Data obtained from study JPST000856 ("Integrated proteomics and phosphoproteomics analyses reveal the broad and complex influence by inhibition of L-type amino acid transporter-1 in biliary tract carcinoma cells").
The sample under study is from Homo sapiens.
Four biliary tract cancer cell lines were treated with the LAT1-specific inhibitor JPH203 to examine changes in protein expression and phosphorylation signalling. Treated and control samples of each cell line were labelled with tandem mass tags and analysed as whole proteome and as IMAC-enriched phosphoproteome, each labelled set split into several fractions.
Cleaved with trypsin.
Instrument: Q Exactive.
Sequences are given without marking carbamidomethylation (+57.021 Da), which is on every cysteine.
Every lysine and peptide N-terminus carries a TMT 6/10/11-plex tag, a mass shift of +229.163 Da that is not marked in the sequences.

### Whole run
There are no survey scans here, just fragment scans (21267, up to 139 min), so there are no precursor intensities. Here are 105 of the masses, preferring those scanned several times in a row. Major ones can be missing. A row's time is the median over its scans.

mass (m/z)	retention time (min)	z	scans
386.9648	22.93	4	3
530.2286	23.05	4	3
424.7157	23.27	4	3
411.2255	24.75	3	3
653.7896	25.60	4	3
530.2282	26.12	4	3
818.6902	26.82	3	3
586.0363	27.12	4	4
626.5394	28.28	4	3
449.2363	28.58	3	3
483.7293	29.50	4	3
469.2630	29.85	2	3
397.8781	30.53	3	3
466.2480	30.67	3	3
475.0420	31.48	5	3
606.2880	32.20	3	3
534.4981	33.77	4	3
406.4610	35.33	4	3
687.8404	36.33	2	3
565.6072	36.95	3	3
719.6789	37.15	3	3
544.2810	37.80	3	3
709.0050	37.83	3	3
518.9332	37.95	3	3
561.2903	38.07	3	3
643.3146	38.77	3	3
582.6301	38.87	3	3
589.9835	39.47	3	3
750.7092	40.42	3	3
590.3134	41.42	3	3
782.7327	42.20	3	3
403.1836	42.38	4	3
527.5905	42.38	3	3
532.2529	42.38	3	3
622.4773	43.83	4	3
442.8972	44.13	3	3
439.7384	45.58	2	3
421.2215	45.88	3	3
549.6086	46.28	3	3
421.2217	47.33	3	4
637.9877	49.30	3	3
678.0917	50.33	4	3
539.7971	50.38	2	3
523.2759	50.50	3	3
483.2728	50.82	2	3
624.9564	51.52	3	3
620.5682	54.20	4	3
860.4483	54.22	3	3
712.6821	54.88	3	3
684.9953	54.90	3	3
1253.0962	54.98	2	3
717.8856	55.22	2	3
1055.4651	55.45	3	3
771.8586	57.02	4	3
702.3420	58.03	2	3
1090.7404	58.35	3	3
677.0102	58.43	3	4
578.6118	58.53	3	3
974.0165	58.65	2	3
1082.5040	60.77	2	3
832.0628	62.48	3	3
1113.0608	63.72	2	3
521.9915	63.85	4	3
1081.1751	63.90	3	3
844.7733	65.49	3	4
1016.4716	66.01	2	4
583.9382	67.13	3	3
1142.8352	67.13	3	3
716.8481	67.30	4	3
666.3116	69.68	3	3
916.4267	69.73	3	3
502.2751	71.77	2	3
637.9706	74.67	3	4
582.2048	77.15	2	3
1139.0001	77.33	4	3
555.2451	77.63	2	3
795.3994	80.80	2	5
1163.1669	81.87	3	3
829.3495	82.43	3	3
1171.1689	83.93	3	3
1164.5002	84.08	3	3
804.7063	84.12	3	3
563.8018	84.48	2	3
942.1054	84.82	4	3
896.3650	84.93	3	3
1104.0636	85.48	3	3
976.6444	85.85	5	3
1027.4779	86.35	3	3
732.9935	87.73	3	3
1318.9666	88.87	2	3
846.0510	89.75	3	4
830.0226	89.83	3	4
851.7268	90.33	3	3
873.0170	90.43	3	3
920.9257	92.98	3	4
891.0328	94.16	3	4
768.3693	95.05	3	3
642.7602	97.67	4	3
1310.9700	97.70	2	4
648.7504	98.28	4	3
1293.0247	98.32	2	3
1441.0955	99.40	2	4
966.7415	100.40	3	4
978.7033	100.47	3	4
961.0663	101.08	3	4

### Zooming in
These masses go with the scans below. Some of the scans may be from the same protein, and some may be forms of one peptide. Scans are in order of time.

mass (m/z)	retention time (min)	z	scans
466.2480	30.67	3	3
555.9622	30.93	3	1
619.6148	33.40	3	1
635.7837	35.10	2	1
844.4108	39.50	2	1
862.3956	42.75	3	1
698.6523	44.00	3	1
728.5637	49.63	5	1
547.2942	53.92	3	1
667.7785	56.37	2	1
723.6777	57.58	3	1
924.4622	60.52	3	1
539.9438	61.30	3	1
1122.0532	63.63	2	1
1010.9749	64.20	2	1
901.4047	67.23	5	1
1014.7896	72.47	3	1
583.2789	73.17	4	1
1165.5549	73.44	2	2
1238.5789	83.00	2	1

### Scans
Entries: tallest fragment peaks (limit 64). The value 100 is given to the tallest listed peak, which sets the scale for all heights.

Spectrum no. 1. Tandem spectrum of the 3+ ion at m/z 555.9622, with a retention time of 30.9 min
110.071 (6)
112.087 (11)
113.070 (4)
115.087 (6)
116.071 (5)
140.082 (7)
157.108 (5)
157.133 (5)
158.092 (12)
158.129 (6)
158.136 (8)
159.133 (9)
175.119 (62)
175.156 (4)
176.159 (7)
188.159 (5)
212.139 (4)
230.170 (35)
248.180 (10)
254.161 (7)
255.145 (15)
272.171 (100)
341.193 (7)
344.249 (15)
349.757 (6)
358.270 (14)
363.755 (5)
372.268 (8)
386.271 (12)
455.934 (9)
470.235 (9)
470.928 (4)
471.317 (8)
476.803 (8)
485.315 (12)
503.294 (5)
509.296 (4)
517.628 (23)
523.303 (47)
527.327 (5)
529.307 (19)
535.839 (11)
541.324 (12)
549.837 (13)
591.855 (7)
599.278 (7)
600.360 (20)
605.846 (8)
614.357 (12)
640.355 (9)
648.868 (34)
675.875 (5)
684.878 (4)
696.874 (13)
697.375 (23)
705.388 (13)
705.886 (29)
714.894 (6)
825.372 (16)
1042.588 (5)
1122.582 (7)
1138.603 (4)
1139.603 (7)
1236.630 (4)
Marked peaks:
ion	m/z
imm(R-NH3)	112.09
y1-H2O	157.11
y1-NH3	158.09
y1	175.12
whole tag	230.17
y2-H2O	254.16
y2-NH3	255.15
y2	272.17
y3-H3PO4	341.19
b2-NH3 2+	363.76
b2 2+	372.27
b1	386.27
y4-H3PO4	470.24
b4-NH3 2+	476.80
b4 2+	485.32
parent-H3PO4 3+	523.30
b5-NH3 2+	541.32
b5 2+	549.84
y5-H3PO4	599.28
b6-NH3 2+	605.85
b6 2+	614.36
b7-H3PO4 2+	648.87
y7-H3PO4	825.37
Peptide candidates:
1. RKPEEES[Phospho]PR	very high
From: Nuclear autoantigenic sperm protein (NASP, P49321)

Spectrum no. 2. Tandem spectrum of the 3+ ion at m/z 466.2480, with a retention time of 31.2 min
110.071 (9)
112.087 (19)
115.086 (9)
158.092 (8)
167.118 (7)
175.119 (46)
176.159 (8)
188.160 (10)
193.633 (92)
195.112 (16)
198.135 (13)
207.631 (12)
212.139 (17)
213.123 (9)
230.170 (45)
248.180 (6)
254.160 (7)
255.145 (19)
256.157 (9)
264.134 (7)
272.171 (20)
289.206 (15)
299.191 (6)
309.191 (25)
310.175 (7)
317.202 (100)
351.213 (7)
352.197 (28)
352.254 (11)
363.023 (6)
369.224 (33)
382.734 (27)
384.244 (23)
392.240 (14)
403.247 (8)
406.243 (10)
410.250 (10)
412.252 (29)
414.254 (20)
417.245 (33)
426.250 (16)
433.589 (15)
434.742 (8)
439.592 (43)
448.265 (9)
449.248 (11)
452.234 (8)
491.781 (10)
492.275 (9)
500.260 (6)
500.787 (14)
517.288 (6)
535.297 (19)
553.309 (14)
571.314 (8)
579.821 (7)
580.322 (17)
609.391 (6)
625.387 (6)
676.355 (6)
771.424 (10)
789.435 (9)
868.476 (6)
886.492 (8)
Marked peaks:
ion	m/z
imm(R-NH3)	112.09
y1-NH3	158.09
y1	175.12
whole tag	230.17
y2-H2O	254.16
y2-NH3	255.15
y2	272.17
a1	289.21
b1	317.20
y3-H2O	351.21
y3-NH3	352.20
y3	369.22
b5 2+	382.73
b2	414.25
b6-H3PO4 2+	417.25
parent-H3PO4 3+	433.59
y4-H2O	448.27
y4-NH3	449.25
y9-H3PO4 2+	491.78
y5-H3PO4	535.30
Peptide candidates:
1. SPPPRS[Phospho]PPPR	high
From: Nuclear envelope pore membrane protein POM 121 (POM121, Q96HA1)

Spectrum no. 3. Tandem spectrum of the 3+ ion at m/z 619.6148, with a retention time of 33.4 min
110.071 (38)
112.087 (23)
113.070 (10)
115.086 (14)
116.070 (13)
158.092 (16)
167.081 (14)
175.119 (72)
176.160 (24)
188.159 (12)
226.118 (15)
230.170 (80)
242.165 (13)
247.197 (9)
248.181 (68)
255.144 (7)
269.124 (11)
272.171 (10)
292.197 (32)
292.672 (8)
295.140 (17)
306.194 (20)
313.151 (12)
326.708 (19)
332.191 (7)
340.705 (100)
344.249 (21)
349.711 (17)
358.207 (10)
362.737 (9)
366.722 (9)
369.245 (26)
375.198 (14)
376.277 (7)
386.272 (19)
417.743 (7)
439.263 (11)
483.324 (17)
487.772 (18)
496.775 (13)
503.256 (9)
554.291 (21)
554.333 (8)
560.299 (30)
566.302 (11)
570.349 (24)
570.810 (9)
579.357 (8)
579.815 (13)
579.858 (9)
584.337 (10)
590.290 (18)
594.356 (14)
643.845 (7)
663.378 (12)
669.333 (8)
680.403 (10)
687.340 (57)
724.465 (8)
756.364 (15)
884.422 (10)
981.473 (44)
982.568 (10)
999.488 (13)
Marked peaks:
ion	m/z
imm(R-NH3)	112.09
y1-NH3	158.09
y1	175.12
internal PGA	226.12
whole tag	230.17
b2 2+	242.17
internal PSQ-H2O	295.14
b3 2+	306.19
internal PSQ	313.15
b4-H3PO4 2+	340.71
y3	375.20
b1	386.27
b6-H3PO4 2+	417.74
b2	483.32
y4	503.26
y5	590.29
b3-NH3	594.36
y6-H2O	669.33
b4-H3PO4	680.40
y6	687.34
y7-H3PO4	756.36
y9-H3PO4	884.42
y10-H3PO4	981.47
Peptide candidates:
1. RPQS[Phospho]PGAS[Phospho]PSQAER	very high
From: Msx2-interacting protein (SPEN, Q96T58)

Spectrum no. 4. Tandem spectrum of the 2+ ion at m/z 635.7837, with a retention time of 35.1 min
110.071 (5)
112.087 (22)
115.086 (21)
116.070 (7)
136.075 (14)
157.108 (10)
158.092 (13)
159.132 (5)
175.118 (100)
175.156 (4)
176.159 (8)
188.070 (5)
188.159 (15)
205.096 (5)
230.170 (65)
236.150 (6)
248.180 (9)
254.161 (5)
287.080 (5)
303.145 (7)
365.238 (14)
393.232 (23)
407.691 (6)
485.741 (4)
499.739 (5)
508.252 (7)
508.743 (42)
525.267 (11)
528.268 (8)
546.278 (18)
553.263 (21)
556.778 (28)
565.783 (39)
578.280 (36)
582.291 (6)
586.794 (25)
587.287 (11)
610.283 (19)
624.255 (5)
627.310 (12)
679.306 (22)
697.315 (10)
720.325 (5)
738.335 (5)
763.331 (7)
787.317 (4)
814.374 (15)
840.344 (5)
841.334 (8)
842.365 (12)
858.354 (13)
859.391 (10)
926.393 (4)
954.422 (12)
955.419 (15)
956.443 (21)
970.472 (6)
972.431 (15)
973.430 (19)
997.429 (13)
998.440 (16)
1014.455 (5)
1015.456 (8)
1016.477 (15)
Marked peaks:
ion	m/z
imm(R-NH3)	112.09
imm(Y)	136.08
y1-H2O	157.11
y1-NH3	158.09
y1	175.12
whole tag	230.17
a1	365.24
b1	393.23
b6-H3PO4 2+	499.74
a2	525.27
b2	553.26
a3	582.29
parent-H3PO4 2+	586.79
b3	610.28
b4-H3PO4	679.31
b5-H3PO4	842.37
Peptide candidates:
1. YCGS[Phospho]YRR	high
2. YCGSY[Phospho]RR	very low
The doubt is over which residue is modified.
From: Dual specificity protein kinase CLK2 (CLK2, P49760)

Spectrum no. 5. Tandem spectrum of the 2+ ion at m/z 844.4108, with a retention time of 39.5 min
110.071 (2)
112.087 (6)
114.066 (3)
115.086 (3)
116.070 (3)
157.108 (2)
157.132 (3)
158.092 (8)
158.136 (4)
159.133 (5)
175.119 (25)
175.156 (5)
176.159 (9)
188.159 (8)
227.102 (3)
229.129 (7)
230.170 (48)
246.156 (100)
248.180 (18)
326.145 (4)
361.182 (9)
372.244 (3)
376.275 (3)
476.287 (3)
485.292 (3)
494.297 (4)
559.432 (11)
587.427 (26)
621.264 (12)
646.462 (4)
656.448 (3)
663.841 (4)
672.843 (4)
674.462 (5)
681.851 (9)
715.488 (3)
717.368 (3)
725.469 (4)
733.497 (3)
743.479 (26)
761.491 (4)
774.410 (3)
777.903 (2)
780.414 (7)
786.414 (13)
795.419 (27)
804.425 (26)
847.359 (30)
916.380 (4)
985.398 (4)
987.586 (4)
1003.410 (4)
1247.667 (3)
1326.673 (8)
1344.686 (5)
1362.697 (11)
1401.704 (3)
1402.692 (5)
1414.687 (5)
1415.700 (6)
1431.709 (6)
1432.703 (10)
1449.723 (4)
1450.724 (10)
Marked peaks:
ion	m/z
imm(R-NH3)	112.09
y1-H2O	157.11
y1-NH3	158.09
y1	175.12
internal PE	227.10
y2-NH3	229.13
whole tag	230.17
y2	246.16
y3	361.18
b5-H3PO4 2+	485.29
a1	559.43
b1	587.43
y5	621.26
a2	646.46
b2-H2O	656.45
b8-H3PO4 2+	672.84
b2	674.46
b3-H3PO4	743.48
parent-H3PO4 2+	795.42
y7	847.36
y8-H3PO4	916.38
y9-H3PO4	1003.41
b8-H3PO4	1344.69
Peptide candidates:
1. KSS[Phospho]PEMEDAR	very high
From: Msx2-interacting protein (SPEN, Q96T58)

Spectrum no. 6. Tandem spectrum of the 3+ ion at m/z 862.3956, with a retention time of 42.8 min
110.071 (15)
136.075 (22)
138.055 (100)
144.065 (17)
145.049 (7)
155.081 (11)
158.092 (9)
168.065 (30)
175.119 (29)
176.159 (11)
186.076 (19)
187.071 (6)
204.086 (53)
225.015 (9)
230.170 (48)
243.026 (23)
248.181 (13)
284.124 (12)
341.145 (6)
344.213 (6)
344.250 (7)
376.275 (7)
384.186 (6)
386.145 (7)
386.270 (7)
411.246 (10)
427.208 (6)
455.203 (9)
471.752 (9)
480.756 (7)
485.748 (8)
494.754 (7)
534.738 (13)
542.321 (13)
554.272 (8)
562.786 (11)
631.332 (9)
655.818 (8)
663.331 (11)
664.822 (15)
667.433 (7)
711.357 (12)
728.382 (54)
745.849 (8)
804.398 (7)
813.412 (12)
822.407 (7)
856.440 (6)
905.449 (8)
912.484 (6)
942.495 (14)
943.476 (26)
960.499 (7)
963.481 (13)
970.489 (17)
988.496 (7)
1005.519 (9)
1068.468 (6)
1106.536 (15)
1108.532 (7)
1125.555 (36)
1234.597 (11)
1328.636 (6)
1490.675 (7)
Marked peaks:
ion	m/z
imm(H)	110.07
imm(Y)	136.08
y1-NH3	158.09
y1	175.12
whole tag	230.17
internal GEP	284.12
internal GGEP	341.15
b1	386.27
y3	411.25
internal PGYH	455.20
b9-H3PO4 2+	485.75
b9 2+	534.74
b3-H3PO4	542.32
internal PGYHV	554.27
b11-H3PO4 2+	562.79
y5	631.33
b13-H3PO4 2+	655.82
y6-NH3	711.36
y6	728.38
y7	856.44
y8	943.48
b9-H3PO4	970.49
b9	1068.47
y9	1106.54
y11	1234.60
Peptide candidates:
1. RSS[Phospho]AGGGGEPGEGAYSQPGYHVR	low
2. RS[Phospho]SAGGGGEPGEGAYSQPGYHVR	low
The doubt is over which residue is modified.
From: Ankyrin repeat domain-containing protein 26 (ANKRD26, Q9UPS8)

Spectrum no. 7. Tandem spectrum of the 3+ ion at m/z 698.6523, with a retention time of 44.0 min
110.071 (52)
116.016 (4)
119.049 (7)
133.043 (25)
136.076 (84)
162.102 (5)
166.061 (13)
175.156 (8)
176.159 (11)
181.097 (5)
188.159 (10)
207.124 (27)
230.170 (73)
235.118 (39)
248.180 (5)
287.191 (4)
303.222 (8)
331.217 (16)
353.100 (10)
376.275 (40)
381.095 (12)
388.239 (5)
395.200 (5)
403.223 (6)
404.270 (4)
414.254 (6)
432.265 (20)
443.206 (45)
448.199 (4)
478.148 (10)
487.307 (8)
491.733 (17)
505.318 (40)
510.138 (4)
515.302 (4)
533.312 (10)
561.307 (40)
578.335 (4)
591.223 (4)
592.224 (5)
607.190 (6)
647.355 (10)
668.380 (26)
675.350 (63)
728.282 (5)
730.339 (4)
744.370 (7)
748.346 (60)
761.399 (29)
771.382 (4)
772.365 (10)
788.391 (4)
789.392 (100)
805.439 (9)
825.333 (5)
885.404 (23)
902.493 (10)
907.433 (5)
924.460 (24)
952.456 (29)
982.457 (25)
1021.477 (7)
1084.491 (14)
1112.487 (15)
Marked peaks:
ion	m/z
imm(H)	110.07
imm(C(cam))	133.04
imm(Y)	136.08
internal PH-CO	207.12
whole tag	230.17
internal PH	235.12
a1	303.22
b1	331.22
internal HY[Phospho]-CO	353.10
y1	376.28
internal HY[Phospho]	381.10
a2	404.27
b2-H2O	414.25
b2	432.27
y4 2+	443.21
internal PHY[Phospho]	478.15
y2-H2O	487.31
y5 2+	491.73
y2	505.32
internal HY[Phospho]E	510.14
a3	533.31
b3	561.31
internal PHY[Phospho]E	607.19
a4	647.36
b4	675.35
y3-H2O	730.34
y3	748.35
a5	761.40
b5-H2O	771.38
b5-NH3	772.37
b5	789.39
y4	885.40
a6	924.46
b6	952.46
y5	982.46
a7	1084.49
b7	1112.49
Peptide candidates:
1. TTENNYCPHY[Phospho]EK	very high
From: Ephrin-B1 (EFNB1, P98172)

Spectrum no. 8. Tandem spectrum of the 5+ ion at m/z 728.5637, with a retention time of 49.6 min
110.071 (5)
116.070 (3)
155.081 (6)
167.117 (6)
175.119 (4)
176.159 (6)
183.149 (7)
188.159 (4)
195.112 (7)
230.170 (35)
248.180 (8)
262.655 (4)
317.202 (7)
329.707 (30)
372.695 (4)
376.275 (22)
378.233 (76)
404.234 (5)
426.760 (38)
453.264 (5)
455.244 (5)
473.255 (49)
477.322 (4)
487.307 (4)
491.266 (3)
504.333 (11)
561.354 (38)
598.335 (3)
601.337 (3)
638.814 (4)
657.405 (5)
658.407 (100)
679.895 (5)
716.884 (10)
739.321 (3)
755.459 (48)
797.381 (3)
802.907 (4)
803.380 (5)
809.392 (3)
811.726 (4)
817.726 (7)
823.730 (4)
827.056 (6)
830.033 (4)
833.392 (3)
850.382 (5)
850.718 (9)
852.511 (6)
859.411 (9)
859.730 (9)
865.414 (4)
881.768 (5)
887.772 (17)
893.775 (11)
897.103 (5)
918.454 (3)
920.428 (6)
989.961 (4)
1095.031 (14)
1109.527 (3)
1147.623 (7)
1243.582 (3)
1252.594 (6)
Marked peaks:
ion	m/z
internal PG	155.08
internal PP-CO	167.12
internal PP	195.11
whole tag	230.17
b1	317.20
y4 2+	329.71
y1	376.28
y5 2+	378.23
b2	404.23
y6 2+	426.76
b3-H3PO4	473.26
y2-NH3	487.31
y2	504.33
y3	561.35
y16 3+	601.34
y4	658.41
b5	739.32
y5	755.46
y6	852.51
y20-H2O 2+	1147.62
Peptide candidates:
1. SSS[Phospho]PAGETEGDREPQARPGEGTAPLPPPGQK	high
From: Death-inducer obliterator 1 (DIDO1, Q9BTC0)

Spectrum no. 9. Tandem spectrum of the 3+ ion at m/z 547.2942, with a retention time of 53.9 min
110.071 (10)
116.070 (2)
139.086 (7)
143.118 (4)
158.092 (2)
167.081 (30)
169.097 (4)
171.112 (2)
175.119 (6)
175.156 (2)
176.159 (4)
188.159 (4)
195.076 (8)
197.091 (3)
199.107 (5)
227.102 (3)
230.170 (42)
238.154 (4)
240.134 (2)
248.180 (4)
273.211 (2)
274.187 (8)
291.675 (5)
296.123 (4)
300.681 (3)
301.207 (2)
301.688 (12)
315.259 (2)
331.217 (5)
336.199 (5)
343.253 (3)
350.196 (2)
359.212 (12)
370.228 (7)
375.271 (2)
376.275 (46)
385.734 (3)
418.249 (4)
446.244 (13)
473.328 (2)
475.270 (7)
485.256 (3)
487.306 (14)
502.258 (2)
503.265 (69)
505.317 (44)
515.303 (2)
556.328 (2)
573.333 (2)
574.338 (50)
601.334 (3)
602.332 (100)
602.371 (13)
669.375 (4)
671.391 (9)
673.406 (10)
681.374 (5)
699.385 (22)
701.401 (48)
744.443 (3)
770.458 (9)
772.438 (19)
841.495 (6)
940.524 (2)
Marked peaks:
ion	m/z
internal VA-CO	143.12
internal VA	171.11
internal PE-CO	199.11
internal PE	227.10
whole tag	230.17
y3 2+	301.69
a1	331.22
y4-H3PO4 2+	336.20
b1	359.21
y1	376.28
y5-H3PO4 2+	385.73
a2	418.25
b2	446.24
a3	475.27
b3-H2O	485.26
y2-H2O	487.31
b3	503.27
y2	505.32
a4	574.34
b4	602.33
y3	602.37
y4-H3PO4	671.39
a5	673.41
b5	701.40
a6	744.44
y5-H3PO4	770.46
b6	772.44
y6-H3PO4	841.50
b8-H3PO4	940.52
Peptide candidates:
1. ESGVVAVS[Phospho]PEK	very high
From: Msx2-interacting protein (SPEN, Q96T58)

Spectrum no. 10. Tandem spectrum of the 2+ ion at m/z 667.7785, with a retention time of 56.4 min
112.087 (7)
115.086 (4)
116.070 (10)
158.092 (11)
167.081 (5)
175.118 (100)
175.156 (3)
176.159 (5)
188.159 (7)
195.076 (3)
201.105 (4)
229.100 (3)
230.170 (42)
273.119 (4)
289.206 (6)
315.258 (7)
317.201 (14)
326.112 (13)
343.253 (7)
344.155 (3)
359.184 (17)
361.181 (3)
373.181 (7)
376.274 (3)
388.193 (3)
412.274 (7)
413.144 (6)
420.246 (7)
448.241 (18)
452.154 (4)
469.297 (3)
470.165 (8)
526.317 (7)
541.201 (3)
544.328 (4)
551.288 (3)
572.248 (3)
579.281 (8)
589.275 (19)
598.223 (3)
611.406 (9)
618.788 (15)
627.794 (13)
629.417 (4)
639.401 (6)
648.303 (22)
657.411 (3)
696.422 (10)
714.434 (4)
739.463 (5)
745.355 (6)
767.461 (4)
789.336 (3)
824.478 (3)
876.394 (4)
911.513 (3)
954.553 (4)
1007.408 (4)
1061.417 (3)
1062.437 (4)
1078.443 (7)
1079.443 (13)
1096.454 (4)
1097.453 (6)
Marked peaks:
ion	m/z
imm(R-NH3)	112.09
y1-NH3	158.09
y1	175.12
internal PM-CO	201.11
internal PM	229.10
whole tag	230.17
y2-NH3	273.12
a1	289.21
b1	317.20
y3-NH3	344.16
y3	361.18
a2	420.25
b2	448.24
a3	551.29
y5-NH3	572.25
b3	579.28
y5	589.28
parent-H3PO4 2+	618.79
b4-H3PO4	648.30
b5-H3PO4	745.36
y7-H3PO4	789.34
b6-H3PO4	876.39
Peptide candidates:
1. SMMS[Phospho]PMADR	very high
From: Protein SON (SON, P18583)

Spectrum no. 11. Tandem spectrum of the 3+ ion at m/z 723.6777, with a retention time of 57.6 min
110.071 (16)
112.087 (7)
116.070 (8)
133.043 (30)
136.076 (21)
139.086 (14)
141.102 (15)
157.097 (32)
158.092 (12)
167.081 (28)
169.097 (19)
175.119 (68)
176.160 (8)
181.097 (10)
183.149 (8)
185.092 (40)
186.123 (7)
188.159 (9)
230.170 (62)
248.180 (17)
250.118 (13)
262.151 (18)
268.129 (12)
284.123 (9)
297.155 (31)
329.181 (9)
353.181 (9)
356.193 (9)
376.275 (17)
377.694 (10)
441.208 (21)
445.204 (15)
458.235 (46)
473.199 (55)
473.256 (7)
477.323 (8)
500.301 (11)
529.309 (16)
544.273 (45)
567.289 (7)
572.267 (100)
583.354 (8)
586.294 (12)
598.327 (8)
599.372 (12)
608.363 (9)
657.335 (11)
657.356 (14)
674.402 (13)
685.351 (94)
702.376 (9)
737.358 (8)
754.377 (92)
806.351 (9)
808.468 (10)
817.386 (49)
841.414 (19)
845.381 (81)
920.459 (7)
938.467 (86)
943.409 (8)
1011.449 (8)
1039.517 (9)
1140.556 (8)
Marked peaks:
ion	m/z
imm(R-NH3)	112.09
imm(C(cam))	133.04
imm(Y)	136.08
internal PA-CO	141.10
internal PS-CO	157.10
y1-NH3	158.09
internal PS-H2O	167.08
internal PA	169.10
y1	175.12
y3 2+	181.10
internal PS	185.09
whole tag	230.17
internal PAD	284.12
internal PAQ	297.16
internal PSPA	353.18
y7 2+	377.69
y4-NH3	441.21
a1	445.20
y4	458.24
b1	473.20
a2	544.27
b2	572.27
y5	586.29
y6	657.34
a3	657.36
b3	685.35
y7-NH3	737.36
y7	754.38
a4	817.39
y8	841.41
b4	845.38
y9-H2O	920.46
y9	938.47
b6-H2O	1011.45
y10	1039.52
y11	1140.56
Peptide candidates:
1. Y[Phospho]VLCPSTTPSPAQPADR	very high
From: Tyrosine-protein kinase receptor UFO (AXL, P30530)

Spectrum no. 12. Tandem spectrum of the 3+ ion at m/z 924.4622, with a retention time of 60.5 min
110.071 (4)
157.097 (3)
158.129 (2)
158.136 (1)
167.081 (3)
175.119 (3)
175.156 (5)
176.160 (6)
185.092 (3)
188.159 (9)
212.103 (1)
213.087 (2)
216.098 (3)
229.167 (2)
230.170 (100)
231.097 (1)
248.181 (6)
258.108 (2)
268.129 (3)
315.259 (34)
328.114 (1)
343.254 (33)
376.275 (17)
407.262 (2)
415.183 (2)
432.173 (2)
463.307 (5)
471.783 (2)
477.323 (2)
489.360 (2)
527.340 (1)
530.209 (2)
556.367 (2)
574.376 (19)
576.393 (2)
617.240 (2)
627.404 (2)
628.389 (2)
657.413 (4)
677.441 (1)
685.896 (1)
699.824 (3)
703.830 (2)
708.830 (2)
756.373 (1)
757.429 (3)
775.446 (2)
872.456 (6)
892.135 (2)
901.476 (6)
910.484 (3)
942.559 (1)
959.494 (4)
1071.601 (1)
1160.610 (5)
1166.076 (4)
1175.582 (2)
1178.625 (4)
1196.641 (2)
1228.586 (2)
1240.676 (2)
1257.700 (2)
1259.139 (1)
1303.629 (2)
Marked peaks:
ion	m/z
whole tag	230.17
a1	315.26
b1	343.25
y1	376.28
y5-H3PO4 2+	407.26
internal PSTE	415.18
internal STEN	432.17
y6-H3PO4 2+	471.78
y2	477.32
b3	527.34
y3-H2O	556.37
y3	574.38
b4	628.39
y4-H3PO4	657.41
y10-H3PO4 2+	685.90
b5	757.43
y14-H3PO4 2+	901.48
y6-H3PO4	942.56
y7-H3PO4	1071.60
y9-H3PO4	1257.70
Peptide candidates:
1. IPSTENSSQEISVEERT[Phospho]PTK isolated at M+1	high
From: Msx2-interacting protein (SPEN, Q96T58)

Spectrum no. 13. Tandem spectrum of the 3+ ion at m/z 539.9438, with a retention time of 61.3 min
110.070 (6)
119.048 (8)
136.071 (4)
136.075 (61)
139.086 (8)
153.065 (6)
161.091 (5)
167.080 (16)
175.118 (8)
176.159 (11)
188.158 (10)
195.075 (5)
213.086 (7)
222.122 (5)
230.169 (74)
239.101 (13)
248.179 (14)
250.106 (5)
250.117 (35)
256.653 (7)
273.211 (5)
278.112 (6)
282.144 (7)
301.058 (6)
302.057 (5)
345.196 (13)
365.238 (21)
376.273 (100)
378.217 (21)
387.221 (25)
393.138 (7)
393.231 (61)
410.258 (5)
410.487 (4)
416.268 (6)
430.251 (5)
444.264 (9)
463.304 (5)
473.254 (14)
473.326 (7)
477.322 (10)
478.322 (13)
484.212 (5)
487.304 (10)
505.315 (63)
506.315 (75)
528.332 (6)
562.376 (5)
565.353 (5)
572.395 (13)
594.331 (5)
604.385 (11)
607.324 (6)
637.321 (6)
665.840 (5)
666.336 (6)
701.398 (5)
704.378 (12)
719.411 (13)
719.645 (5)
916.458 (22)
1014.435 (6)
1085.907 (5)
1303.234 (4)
Marked peaks:
ion	m/z
imm(Y)	136.08
internal PD	213.09
whole tag	230.17
a1	365.24
y1	376.27
b1	393.23
a2	478.32
y2-H2O	487.30
y2	505.32
b2	506.32
y3	604.39
y4-H2O	701.40
b4-H3PO4	704.38
y4	719.41
b6-H3PO4	916.46
b6	1014.44
Peptide candidates:
1. YIES[Phospho]PDVEK	very high
From: Transcription initiation factor TFIID subunit 7 (TAF7, Q15545)

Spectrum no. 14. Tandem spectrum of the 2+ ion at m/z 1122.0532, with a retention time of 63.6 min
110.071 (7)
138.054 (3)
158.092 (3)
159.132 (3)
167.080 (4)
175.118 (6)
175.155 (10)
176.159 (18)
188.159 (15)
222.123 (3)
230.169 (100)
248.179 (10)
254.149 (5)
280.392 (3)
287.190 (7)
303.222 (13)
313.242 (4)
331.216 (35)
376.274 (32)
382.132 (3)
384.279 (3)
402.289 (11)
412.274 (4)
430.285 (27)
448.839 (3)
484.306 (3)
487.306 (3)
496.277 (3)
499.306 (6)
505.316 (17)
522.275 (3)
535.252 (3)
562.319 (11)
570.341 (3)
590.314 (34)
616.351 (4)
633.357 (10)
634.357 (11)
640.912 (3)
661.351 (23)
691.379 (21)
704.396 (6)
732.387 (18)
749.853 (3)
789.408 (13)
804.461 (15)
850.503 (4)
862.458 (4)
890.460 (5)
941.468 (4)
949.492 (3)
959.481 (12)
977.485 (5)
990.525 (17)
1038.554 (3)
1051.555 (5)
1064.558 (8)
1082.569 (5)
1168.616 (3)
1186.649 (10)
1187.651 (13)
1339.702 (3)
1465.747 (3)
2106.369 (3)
Marked peaks:
ion	m/z
whole tag	230.17
internal PVG	254.15
a1	303.22
b1	331.22
y1	376.27
a2	402.29
b2-H2O	412.27
b2	430.29
y2-H2O	487.31
internal PVGEI	496.28
y2	505.32
a3	562.32
b3	590.31
y3-H2O	616.35
a4	633.36
y3	634.36
b4	661.35
y4	691.38
a5	704.40
b5	732.39
b6	789.41
y5	804.46
a7	862.46
b7	890.46
b8-H3PO4	959.48
y7	990.53
y9	1186.65
y9 isotope	1187.65
Peptide candidates:
1. TVCAAGTS[Phospho]PVGEIGEEK	very high
From: Protein SON (SON, P18583)

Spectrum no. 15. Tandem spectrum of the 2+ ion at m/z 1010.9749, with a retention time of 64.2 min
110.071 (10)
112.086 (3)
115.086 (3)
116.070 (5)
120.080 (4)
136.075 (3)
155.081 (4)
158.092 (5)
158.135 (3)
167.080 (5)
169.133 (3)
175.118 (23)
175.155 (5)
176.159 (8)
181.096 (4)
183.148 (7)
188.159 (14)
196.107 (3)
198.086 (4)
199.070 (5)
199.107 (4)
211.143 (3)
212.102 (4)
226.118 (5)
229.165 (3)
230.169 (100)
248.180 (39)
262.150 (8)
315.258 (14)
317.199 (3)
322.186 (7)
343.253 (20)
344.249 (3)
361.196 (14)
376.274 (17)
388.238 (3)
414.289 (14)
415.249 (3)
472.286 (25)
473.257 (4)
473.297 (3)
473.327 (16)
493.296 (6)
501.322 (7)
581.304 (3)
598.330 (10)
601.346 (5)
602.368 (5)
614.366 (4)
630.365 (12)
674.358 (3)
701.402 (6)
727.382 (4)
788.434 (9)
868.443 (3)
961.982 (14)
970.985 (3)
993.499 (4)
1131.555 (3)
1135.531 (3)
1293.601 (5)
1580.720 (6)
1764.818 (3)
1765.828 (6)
Marked peaks:
ion	m/z
imm(R-NH3)	112.09
imm(F)	120.08
y1-NH3	158.09
y1	175.12
whole tag	230.17
y2	262.15
a1	315.26
b1	343.25
b2	414.29
y4	472.29
a3	473.33
b3	501.32
y6-H3PO4	598.33
a4	602.37
b4	630.37
b5	701.40
b6	788.43
parent-H3PO4 2+	961.98
y11-H3PO4	1135.53
y13-H3PO4	1293.60
y16-H3PO4	1580.72
Peptide candidates:
1. IASEASFSSSEGS[Phospho]PLSR	very high
From: Centrosomal protein kizuna (KIZ, Q2M2Z5)

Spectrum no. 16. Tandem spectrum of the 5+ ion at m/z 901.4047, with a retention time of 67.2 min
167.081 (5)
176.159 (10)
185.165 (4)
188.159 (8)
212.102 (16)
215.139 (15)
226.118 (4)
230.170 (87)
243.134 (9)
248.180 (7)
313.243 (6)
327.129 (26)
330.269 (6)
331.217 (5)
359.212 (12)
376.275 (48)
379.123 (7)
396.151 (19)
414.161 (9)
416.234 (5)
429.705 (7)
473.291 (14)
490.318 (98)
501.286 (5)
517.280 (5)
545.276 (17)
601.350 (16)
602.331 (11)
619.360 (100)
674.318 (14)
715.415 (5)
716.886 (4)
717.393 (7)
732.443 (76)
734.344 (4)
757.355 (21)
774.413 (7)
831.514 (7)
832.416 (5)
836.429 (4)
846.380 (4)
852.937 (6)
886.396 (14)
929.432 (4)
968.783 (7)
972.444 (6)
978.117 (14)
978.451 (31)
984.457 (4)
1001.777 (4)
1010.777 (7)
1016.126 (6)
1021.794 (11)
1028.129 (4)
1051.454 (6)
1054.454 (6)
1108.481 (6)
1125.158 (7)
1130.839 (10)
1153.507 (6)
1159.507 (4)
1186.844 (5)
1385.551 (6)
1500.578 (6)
Marked peaks:
ion	m/z
internal PN	212.10
internal LE-CO	215.14
whole tag	230.17
internal LE	243.13
internal PND	327.13
a1	331.22
b1	359.21
y1	376.28
b2	416.23
y2-NH3	473.29
y2	490.32
a3	517.28
b3	545.28
y3-H2O	601.35
y3-NH3	602.33
y3	619.36
b4	674.32
y4-NH3	715.42
internal KTEE	717.39
y4	732.44
b5-H3PO4	757.36
y5	831.51
b6-H3PO4	886.40
Peptide candidates:
1. EGEET[Phospho]EGSEEDDKENDKTEEMPNDS[Phospho]VLENK	very low
2. EGEET[Phospho]EGS[Phospho]EEDDKENDKTEEMPNDSVLENK	very low
3. EGEET[Phospho]EGSEEDDKENDKT[Phospho]EEMPNDSVLENK	very low
4. EGEETEGS[Phospho]EEDDKENDKTEEMPNDS[Phospho]VLENK	very low
The doubt is over which residue is modified.
From: Nuclear autoantigenic sperm protein (NASP, P49321), if the peptide is right

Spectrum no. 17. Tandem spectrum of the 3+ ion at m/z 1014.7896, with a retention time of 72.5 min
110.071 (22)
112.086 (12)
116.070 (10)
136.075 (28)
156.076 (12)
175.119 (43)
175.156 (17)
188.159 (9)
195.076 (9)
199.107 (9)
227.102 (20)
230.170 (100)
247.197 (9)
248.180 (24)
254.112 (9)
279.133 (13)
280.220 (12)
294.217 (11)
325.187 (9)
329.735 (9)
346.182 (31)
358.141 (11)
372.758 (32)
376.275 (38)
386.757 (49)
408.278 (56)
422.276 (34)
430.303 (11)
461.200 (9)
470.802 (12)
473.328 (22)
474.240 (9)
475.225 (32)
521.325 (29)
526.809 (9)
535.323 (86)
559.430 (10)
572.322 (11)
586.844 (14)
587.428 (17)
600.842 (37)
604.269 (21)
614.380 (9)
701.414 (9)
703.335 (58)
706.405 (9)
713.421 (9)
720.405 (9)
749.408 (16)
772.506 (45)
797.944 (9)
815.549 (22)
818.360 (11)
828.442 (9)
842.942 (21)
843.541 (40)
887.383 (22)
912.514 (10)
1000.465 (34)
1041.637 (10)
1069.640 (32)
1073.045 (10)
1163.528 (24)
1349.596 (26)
Marked peaks:
ion	m/z
imm(R-NH3)	112.09
imm(Y)	136.08
y1	175.12
internal PE-CO	199.11
internal PE	227.10
whole tag	230.17
b1 2+	294.22
b2 2+	329.74
y3	346.18
internal PEM	358.14
b3 2+	386.76
b4 2+	422.28
b5 2+	470.80
y4	475.23
b6-NH3 2+	526.81
b6 2+	535.32
a1	559.43
b1	587.43
b7 2+	600.84
y5	604.27
y6	703.34
b10-H3PO4 2+	749.41
b3	772.51
a4	815.55
y7	818.36
b4	843.54
y8-H3PO4	887.38
y9-H3PO4	1000.47
a6	1041.64
b6	1069.64
y10-H3PO4	1163.53
y12-H3PO4	1349.60
Peptide candidates:
1. KANAPEMLS[Phospho]DGEYIS[Phospho]DVEEGNR	very high
From: Isoform 2 of Ankyrin-3 (ANK3, Q12955-4)

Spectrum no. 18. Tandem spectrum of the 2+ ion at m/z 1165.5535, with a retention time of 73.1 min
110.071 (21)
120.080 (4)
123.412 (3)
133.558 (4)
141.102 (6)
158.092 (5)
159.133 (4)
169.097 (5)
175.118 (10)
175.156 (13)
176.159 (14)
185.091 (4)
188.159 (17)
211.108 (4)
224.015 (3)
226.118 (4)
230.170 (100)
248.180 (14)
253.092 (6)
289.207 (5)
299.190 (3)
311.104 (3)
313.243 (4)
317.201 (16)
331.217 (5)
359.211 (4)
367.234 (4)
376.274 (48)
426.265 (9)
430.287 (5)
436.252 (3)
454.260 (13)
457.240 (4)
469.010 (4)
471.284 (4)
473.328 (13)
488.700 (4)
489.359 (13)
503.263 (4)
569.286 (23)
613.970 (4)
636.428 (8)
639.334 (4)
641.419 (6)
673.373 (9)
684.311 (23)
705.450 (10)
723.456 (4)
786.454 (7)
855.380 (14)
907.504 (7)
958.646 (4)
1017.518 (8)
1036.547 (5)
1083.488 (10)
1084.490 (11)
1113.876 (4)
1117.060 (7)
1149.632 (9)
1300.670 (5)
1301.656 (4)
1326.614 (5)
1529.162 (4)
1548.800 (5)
Marked peaks:
ion	m/z
imm(H)	110.07
imm(F)	120.08
whole tag	230.17
internal HD	253.09
a1	289.21
b1	317.20
y1	376.27
a2	426.27
b2-H2O	436.25
b2	454.26
y2	489.36
b3	569.29
y3	636.43
b4	684.31
y4-H2O	705.45
y4	723.46
b6	855.38
y6-H3PO4	907.50
y7-H3PO4	1036.55
b8	1083.49
b8 isotope	1084.49
y8-H3PO4	1149.63
y12-H3PO4	1548.80
Peptide candidates:
1. SHDDGNIDLES[Phospho]DSFLK	moderate
2. SHDDGNIDLESDS[Phospho]FLK	very low
The doubt is over which residue is modified.
From: Protein SON (SON, P18583)

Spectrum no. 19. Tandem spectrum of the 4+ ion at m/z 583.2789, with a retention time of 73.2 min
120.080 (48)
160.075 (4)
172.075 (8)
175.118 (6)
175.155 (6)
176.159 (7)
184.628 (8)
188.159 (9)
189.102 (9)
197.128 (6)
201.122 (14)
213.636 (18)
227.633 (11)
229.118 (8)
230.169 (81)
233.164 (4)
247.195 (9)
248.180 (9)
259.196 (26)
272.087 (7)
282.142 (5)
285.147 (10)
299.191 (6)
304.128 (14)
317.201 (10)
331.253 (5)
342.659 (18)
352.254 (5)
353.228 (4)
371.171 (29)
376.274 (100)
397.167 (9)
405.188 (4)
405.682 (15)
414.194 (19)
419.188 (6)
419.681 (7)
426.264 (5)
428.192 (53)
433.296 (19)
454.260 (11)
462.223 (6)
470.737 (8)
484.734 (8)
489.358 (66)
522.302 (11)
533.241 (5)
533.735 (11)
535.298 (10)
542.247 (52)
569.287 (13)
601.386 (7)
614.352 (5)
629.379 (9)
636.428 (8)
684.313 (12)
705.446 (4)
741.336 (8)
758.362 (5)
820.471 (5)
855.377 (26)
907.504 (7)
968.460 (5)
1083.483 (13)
Marked peaks:
ion	m/z
imm(F)	120.08
internal ID-CO	201.12
b2 2+	227.63
internal ID	229.12
whole tag	230.17
b3 2+	285.15
b1	317.20
b4 2+	342.66
y4-H3PO4 2+	353.23
b5 2+	371.17
y1	376.27
b6-H2O 2+	419.19
b6-NH3 2+	419.68
a2	426.26
b6 2+	428.19
b2	454.26
b7 2+	484.73
y2	489.36
b8-H2O 2+	533.24
b8-NH3 2+	533.74
b8 2+	542.25
b3	569.29
y3	636.43
b4	684.31
y4-H3PO4	705.45
b5	741.34
y5-H3PO4	820.47
b6	855.38
y6-H3PO4	907.50
b7	968.46
b8	1083.48
Peptide candidates:
1. SHDDGNIDLESDS[Phospho]FLK	high
From: Protein SON (SON, P18583)

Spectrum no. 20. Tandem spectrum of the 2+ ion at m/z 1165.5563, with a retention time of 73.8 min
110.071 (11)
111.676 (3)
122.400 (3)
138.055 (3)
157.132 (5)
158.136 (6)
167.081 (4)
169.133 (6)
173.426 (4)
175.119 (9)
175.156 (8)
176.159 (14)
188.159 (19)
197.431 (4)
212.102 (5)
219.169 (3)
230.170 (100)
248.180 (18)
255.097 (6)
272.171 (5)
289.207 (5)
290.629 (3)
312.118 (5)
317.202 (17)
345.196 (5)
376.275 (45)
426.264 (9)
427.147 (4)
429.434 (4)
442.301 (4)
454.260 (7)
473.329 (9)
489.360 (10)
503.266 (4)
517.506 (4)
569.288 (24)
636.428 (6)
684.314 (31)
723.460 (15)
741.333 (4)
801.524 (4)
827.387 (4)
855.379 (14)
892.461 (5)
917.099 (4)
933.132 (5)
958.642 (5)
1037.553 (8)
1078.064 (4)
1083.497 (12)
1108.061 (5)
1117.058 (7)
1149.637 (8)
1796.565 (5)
Same neutral mass as scan 19, in a different charge state. A modification may sit on another residue here, which would move the fragments between the two sites. The peaks in common include that scan's b3, b4, b5, b6, b8, y1, y2 and y3.
Marked peaks:
ion	m/z
imm(H)	110.07
whole tag	230.17
a1	289.21
b1	317.20
y1	376.28
a2	426.26
b2	454.26
y2	489.36
b3	569.29
y3	636.43
b4	684.31
y4	723.46
b5	741.33
a6	827.39
b6	855.38
b8	1083.50
y8-H3PO4	1149.64
Peptide candidates:
1. SHDDGNIDLES[Phospho]DSFLK	very high
From: Protein SON (SON, P18583)

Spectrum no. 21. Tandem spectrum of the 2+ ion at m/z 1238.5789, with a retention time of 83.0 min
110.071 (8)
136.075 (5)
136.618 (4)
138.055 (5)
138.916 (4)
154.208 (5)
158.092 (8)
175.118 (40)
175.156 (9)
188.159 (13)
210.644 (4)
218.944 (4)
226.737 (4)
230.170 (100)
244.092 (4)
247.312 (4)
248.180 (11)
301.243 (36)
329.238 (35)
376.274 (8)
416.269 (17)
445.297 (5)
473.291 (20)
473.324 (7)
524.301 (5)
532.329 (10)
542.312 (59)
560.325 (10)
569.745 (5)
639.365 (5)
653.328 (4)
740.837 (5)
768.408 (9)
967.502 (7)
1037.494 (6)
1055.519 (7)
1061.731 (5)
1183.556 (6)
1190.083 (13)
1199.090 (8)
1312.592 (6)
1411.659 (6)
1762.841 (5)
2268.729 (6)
Marked peaks:
ion	m/z
imm(Y)	136.08
y1-NH3	158.09
y1	175.12
whole tag	230.17
internal EN	244.09
a1	301.24
b1	329.24
b2	416.27
a3	445.30
b3	473.29
b4-H3PO4	542.31
b5-H3PO4	639.37
y5	653.33
b6-H3PO4	768.41
b8-H3PO4	967.50
y9-NH3	1037.49
y10	1183.56
y11	1312.59
y12	1411.66
Peptide candidates:
1. VSGS[Phospho]PEQAVEENLSSYSLDR	very high
From: Transforming acidic coiled-coil-containing protein 3 (TACC3, Q9Y6A5)

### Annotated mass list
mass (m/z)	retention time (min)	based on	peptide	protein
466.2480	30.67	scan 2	SPPPRS[Phospho]PPPR	POM121
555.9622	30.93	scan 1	RKPEEES[Phospho]PR	NASP
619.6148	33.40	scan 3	RPQS[Phospho]PGAS[Phospho]PSQAER	SPEN
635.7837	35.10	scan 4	YCGS[Phospho]YRR (site uncertain)	CLK2
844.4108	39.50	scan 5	KSS[Phospho]PEMEDAR	SPEN
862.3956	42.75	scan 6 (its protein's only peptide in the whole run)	RSS[Phospho]AGGGGEPGEGAYSQPGYHVR (site uncertain)	ANKRD26 (rests on one peptide)
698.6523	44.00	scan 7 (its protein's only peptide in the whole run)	TTENNYCPHY[Phospho]EK	EFNB1 (rests on one peptide)
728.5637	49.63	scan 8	SSS[Phospho]PAGETEGDREPQARPGEGTAPLPPPGQK	DIDO1
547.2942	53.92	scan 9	ESGVVAVS[Phospho]PEK	SPEN
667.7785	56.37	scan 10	SMMS[Phospho]PMADR	SON
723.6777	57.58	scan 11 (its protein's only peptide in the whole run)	Y[Phospho]VLCPSTTPSPAQPADR	AXL (rests on one peptide)
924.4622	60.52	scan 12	IPSTENSSQEISVEERT[Phospho]PTK isolated at M+1	SPEN
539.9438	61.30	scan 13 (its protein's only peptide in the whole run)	YIES[Phospho]PDVEK	TAF7 (rests on one peptide)
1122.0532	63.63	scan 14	TVCAAGTS[Phospho]PVGEIGEEK	SON
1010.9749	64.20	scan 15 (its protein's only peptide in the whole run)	IASEASFSSSEGS[Phospho]PLSR	KIZ (rests on one peptide)
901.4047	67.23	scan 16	EGEET[Phospho]EGSEEDDKENDKTEEMPNDS[Phospho]VLENK (only a guess)	NASP, if the peptide is right
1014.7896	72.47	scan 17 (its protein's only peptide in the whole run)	KANAPEMLS[Phospho]DGEYIS[Phospho]DVEEGNR	ANK3 (rests on one peptide)
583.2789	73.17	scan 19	SHDDGNIDLESDS[Phospho]FLK	SON
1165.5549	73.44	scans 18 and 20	SHDDGNIDLES[Phospho]DSFLK	SON
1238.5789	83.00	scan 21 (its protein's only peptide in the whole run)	VSGS[Phospho]PEQAVEENLSSYSLDR	TACC3 (rests on one peptide)

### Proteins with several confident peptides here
- Scans 3, 5, 9 and 12: 4 peptides of Msx2-interacting protein (SPEN, Q96T58). These scans cover residues 733-746, 1004-1013, 2113-2123 and 2405-2424 of its 3664 residues.
- Scans 10, 14, 18, 19 and 20: 3 peptides of Protein SON (SON, P18583). These scans cover residues 142-157, 1073-1081 and 1549-1565 of its 2426 residues.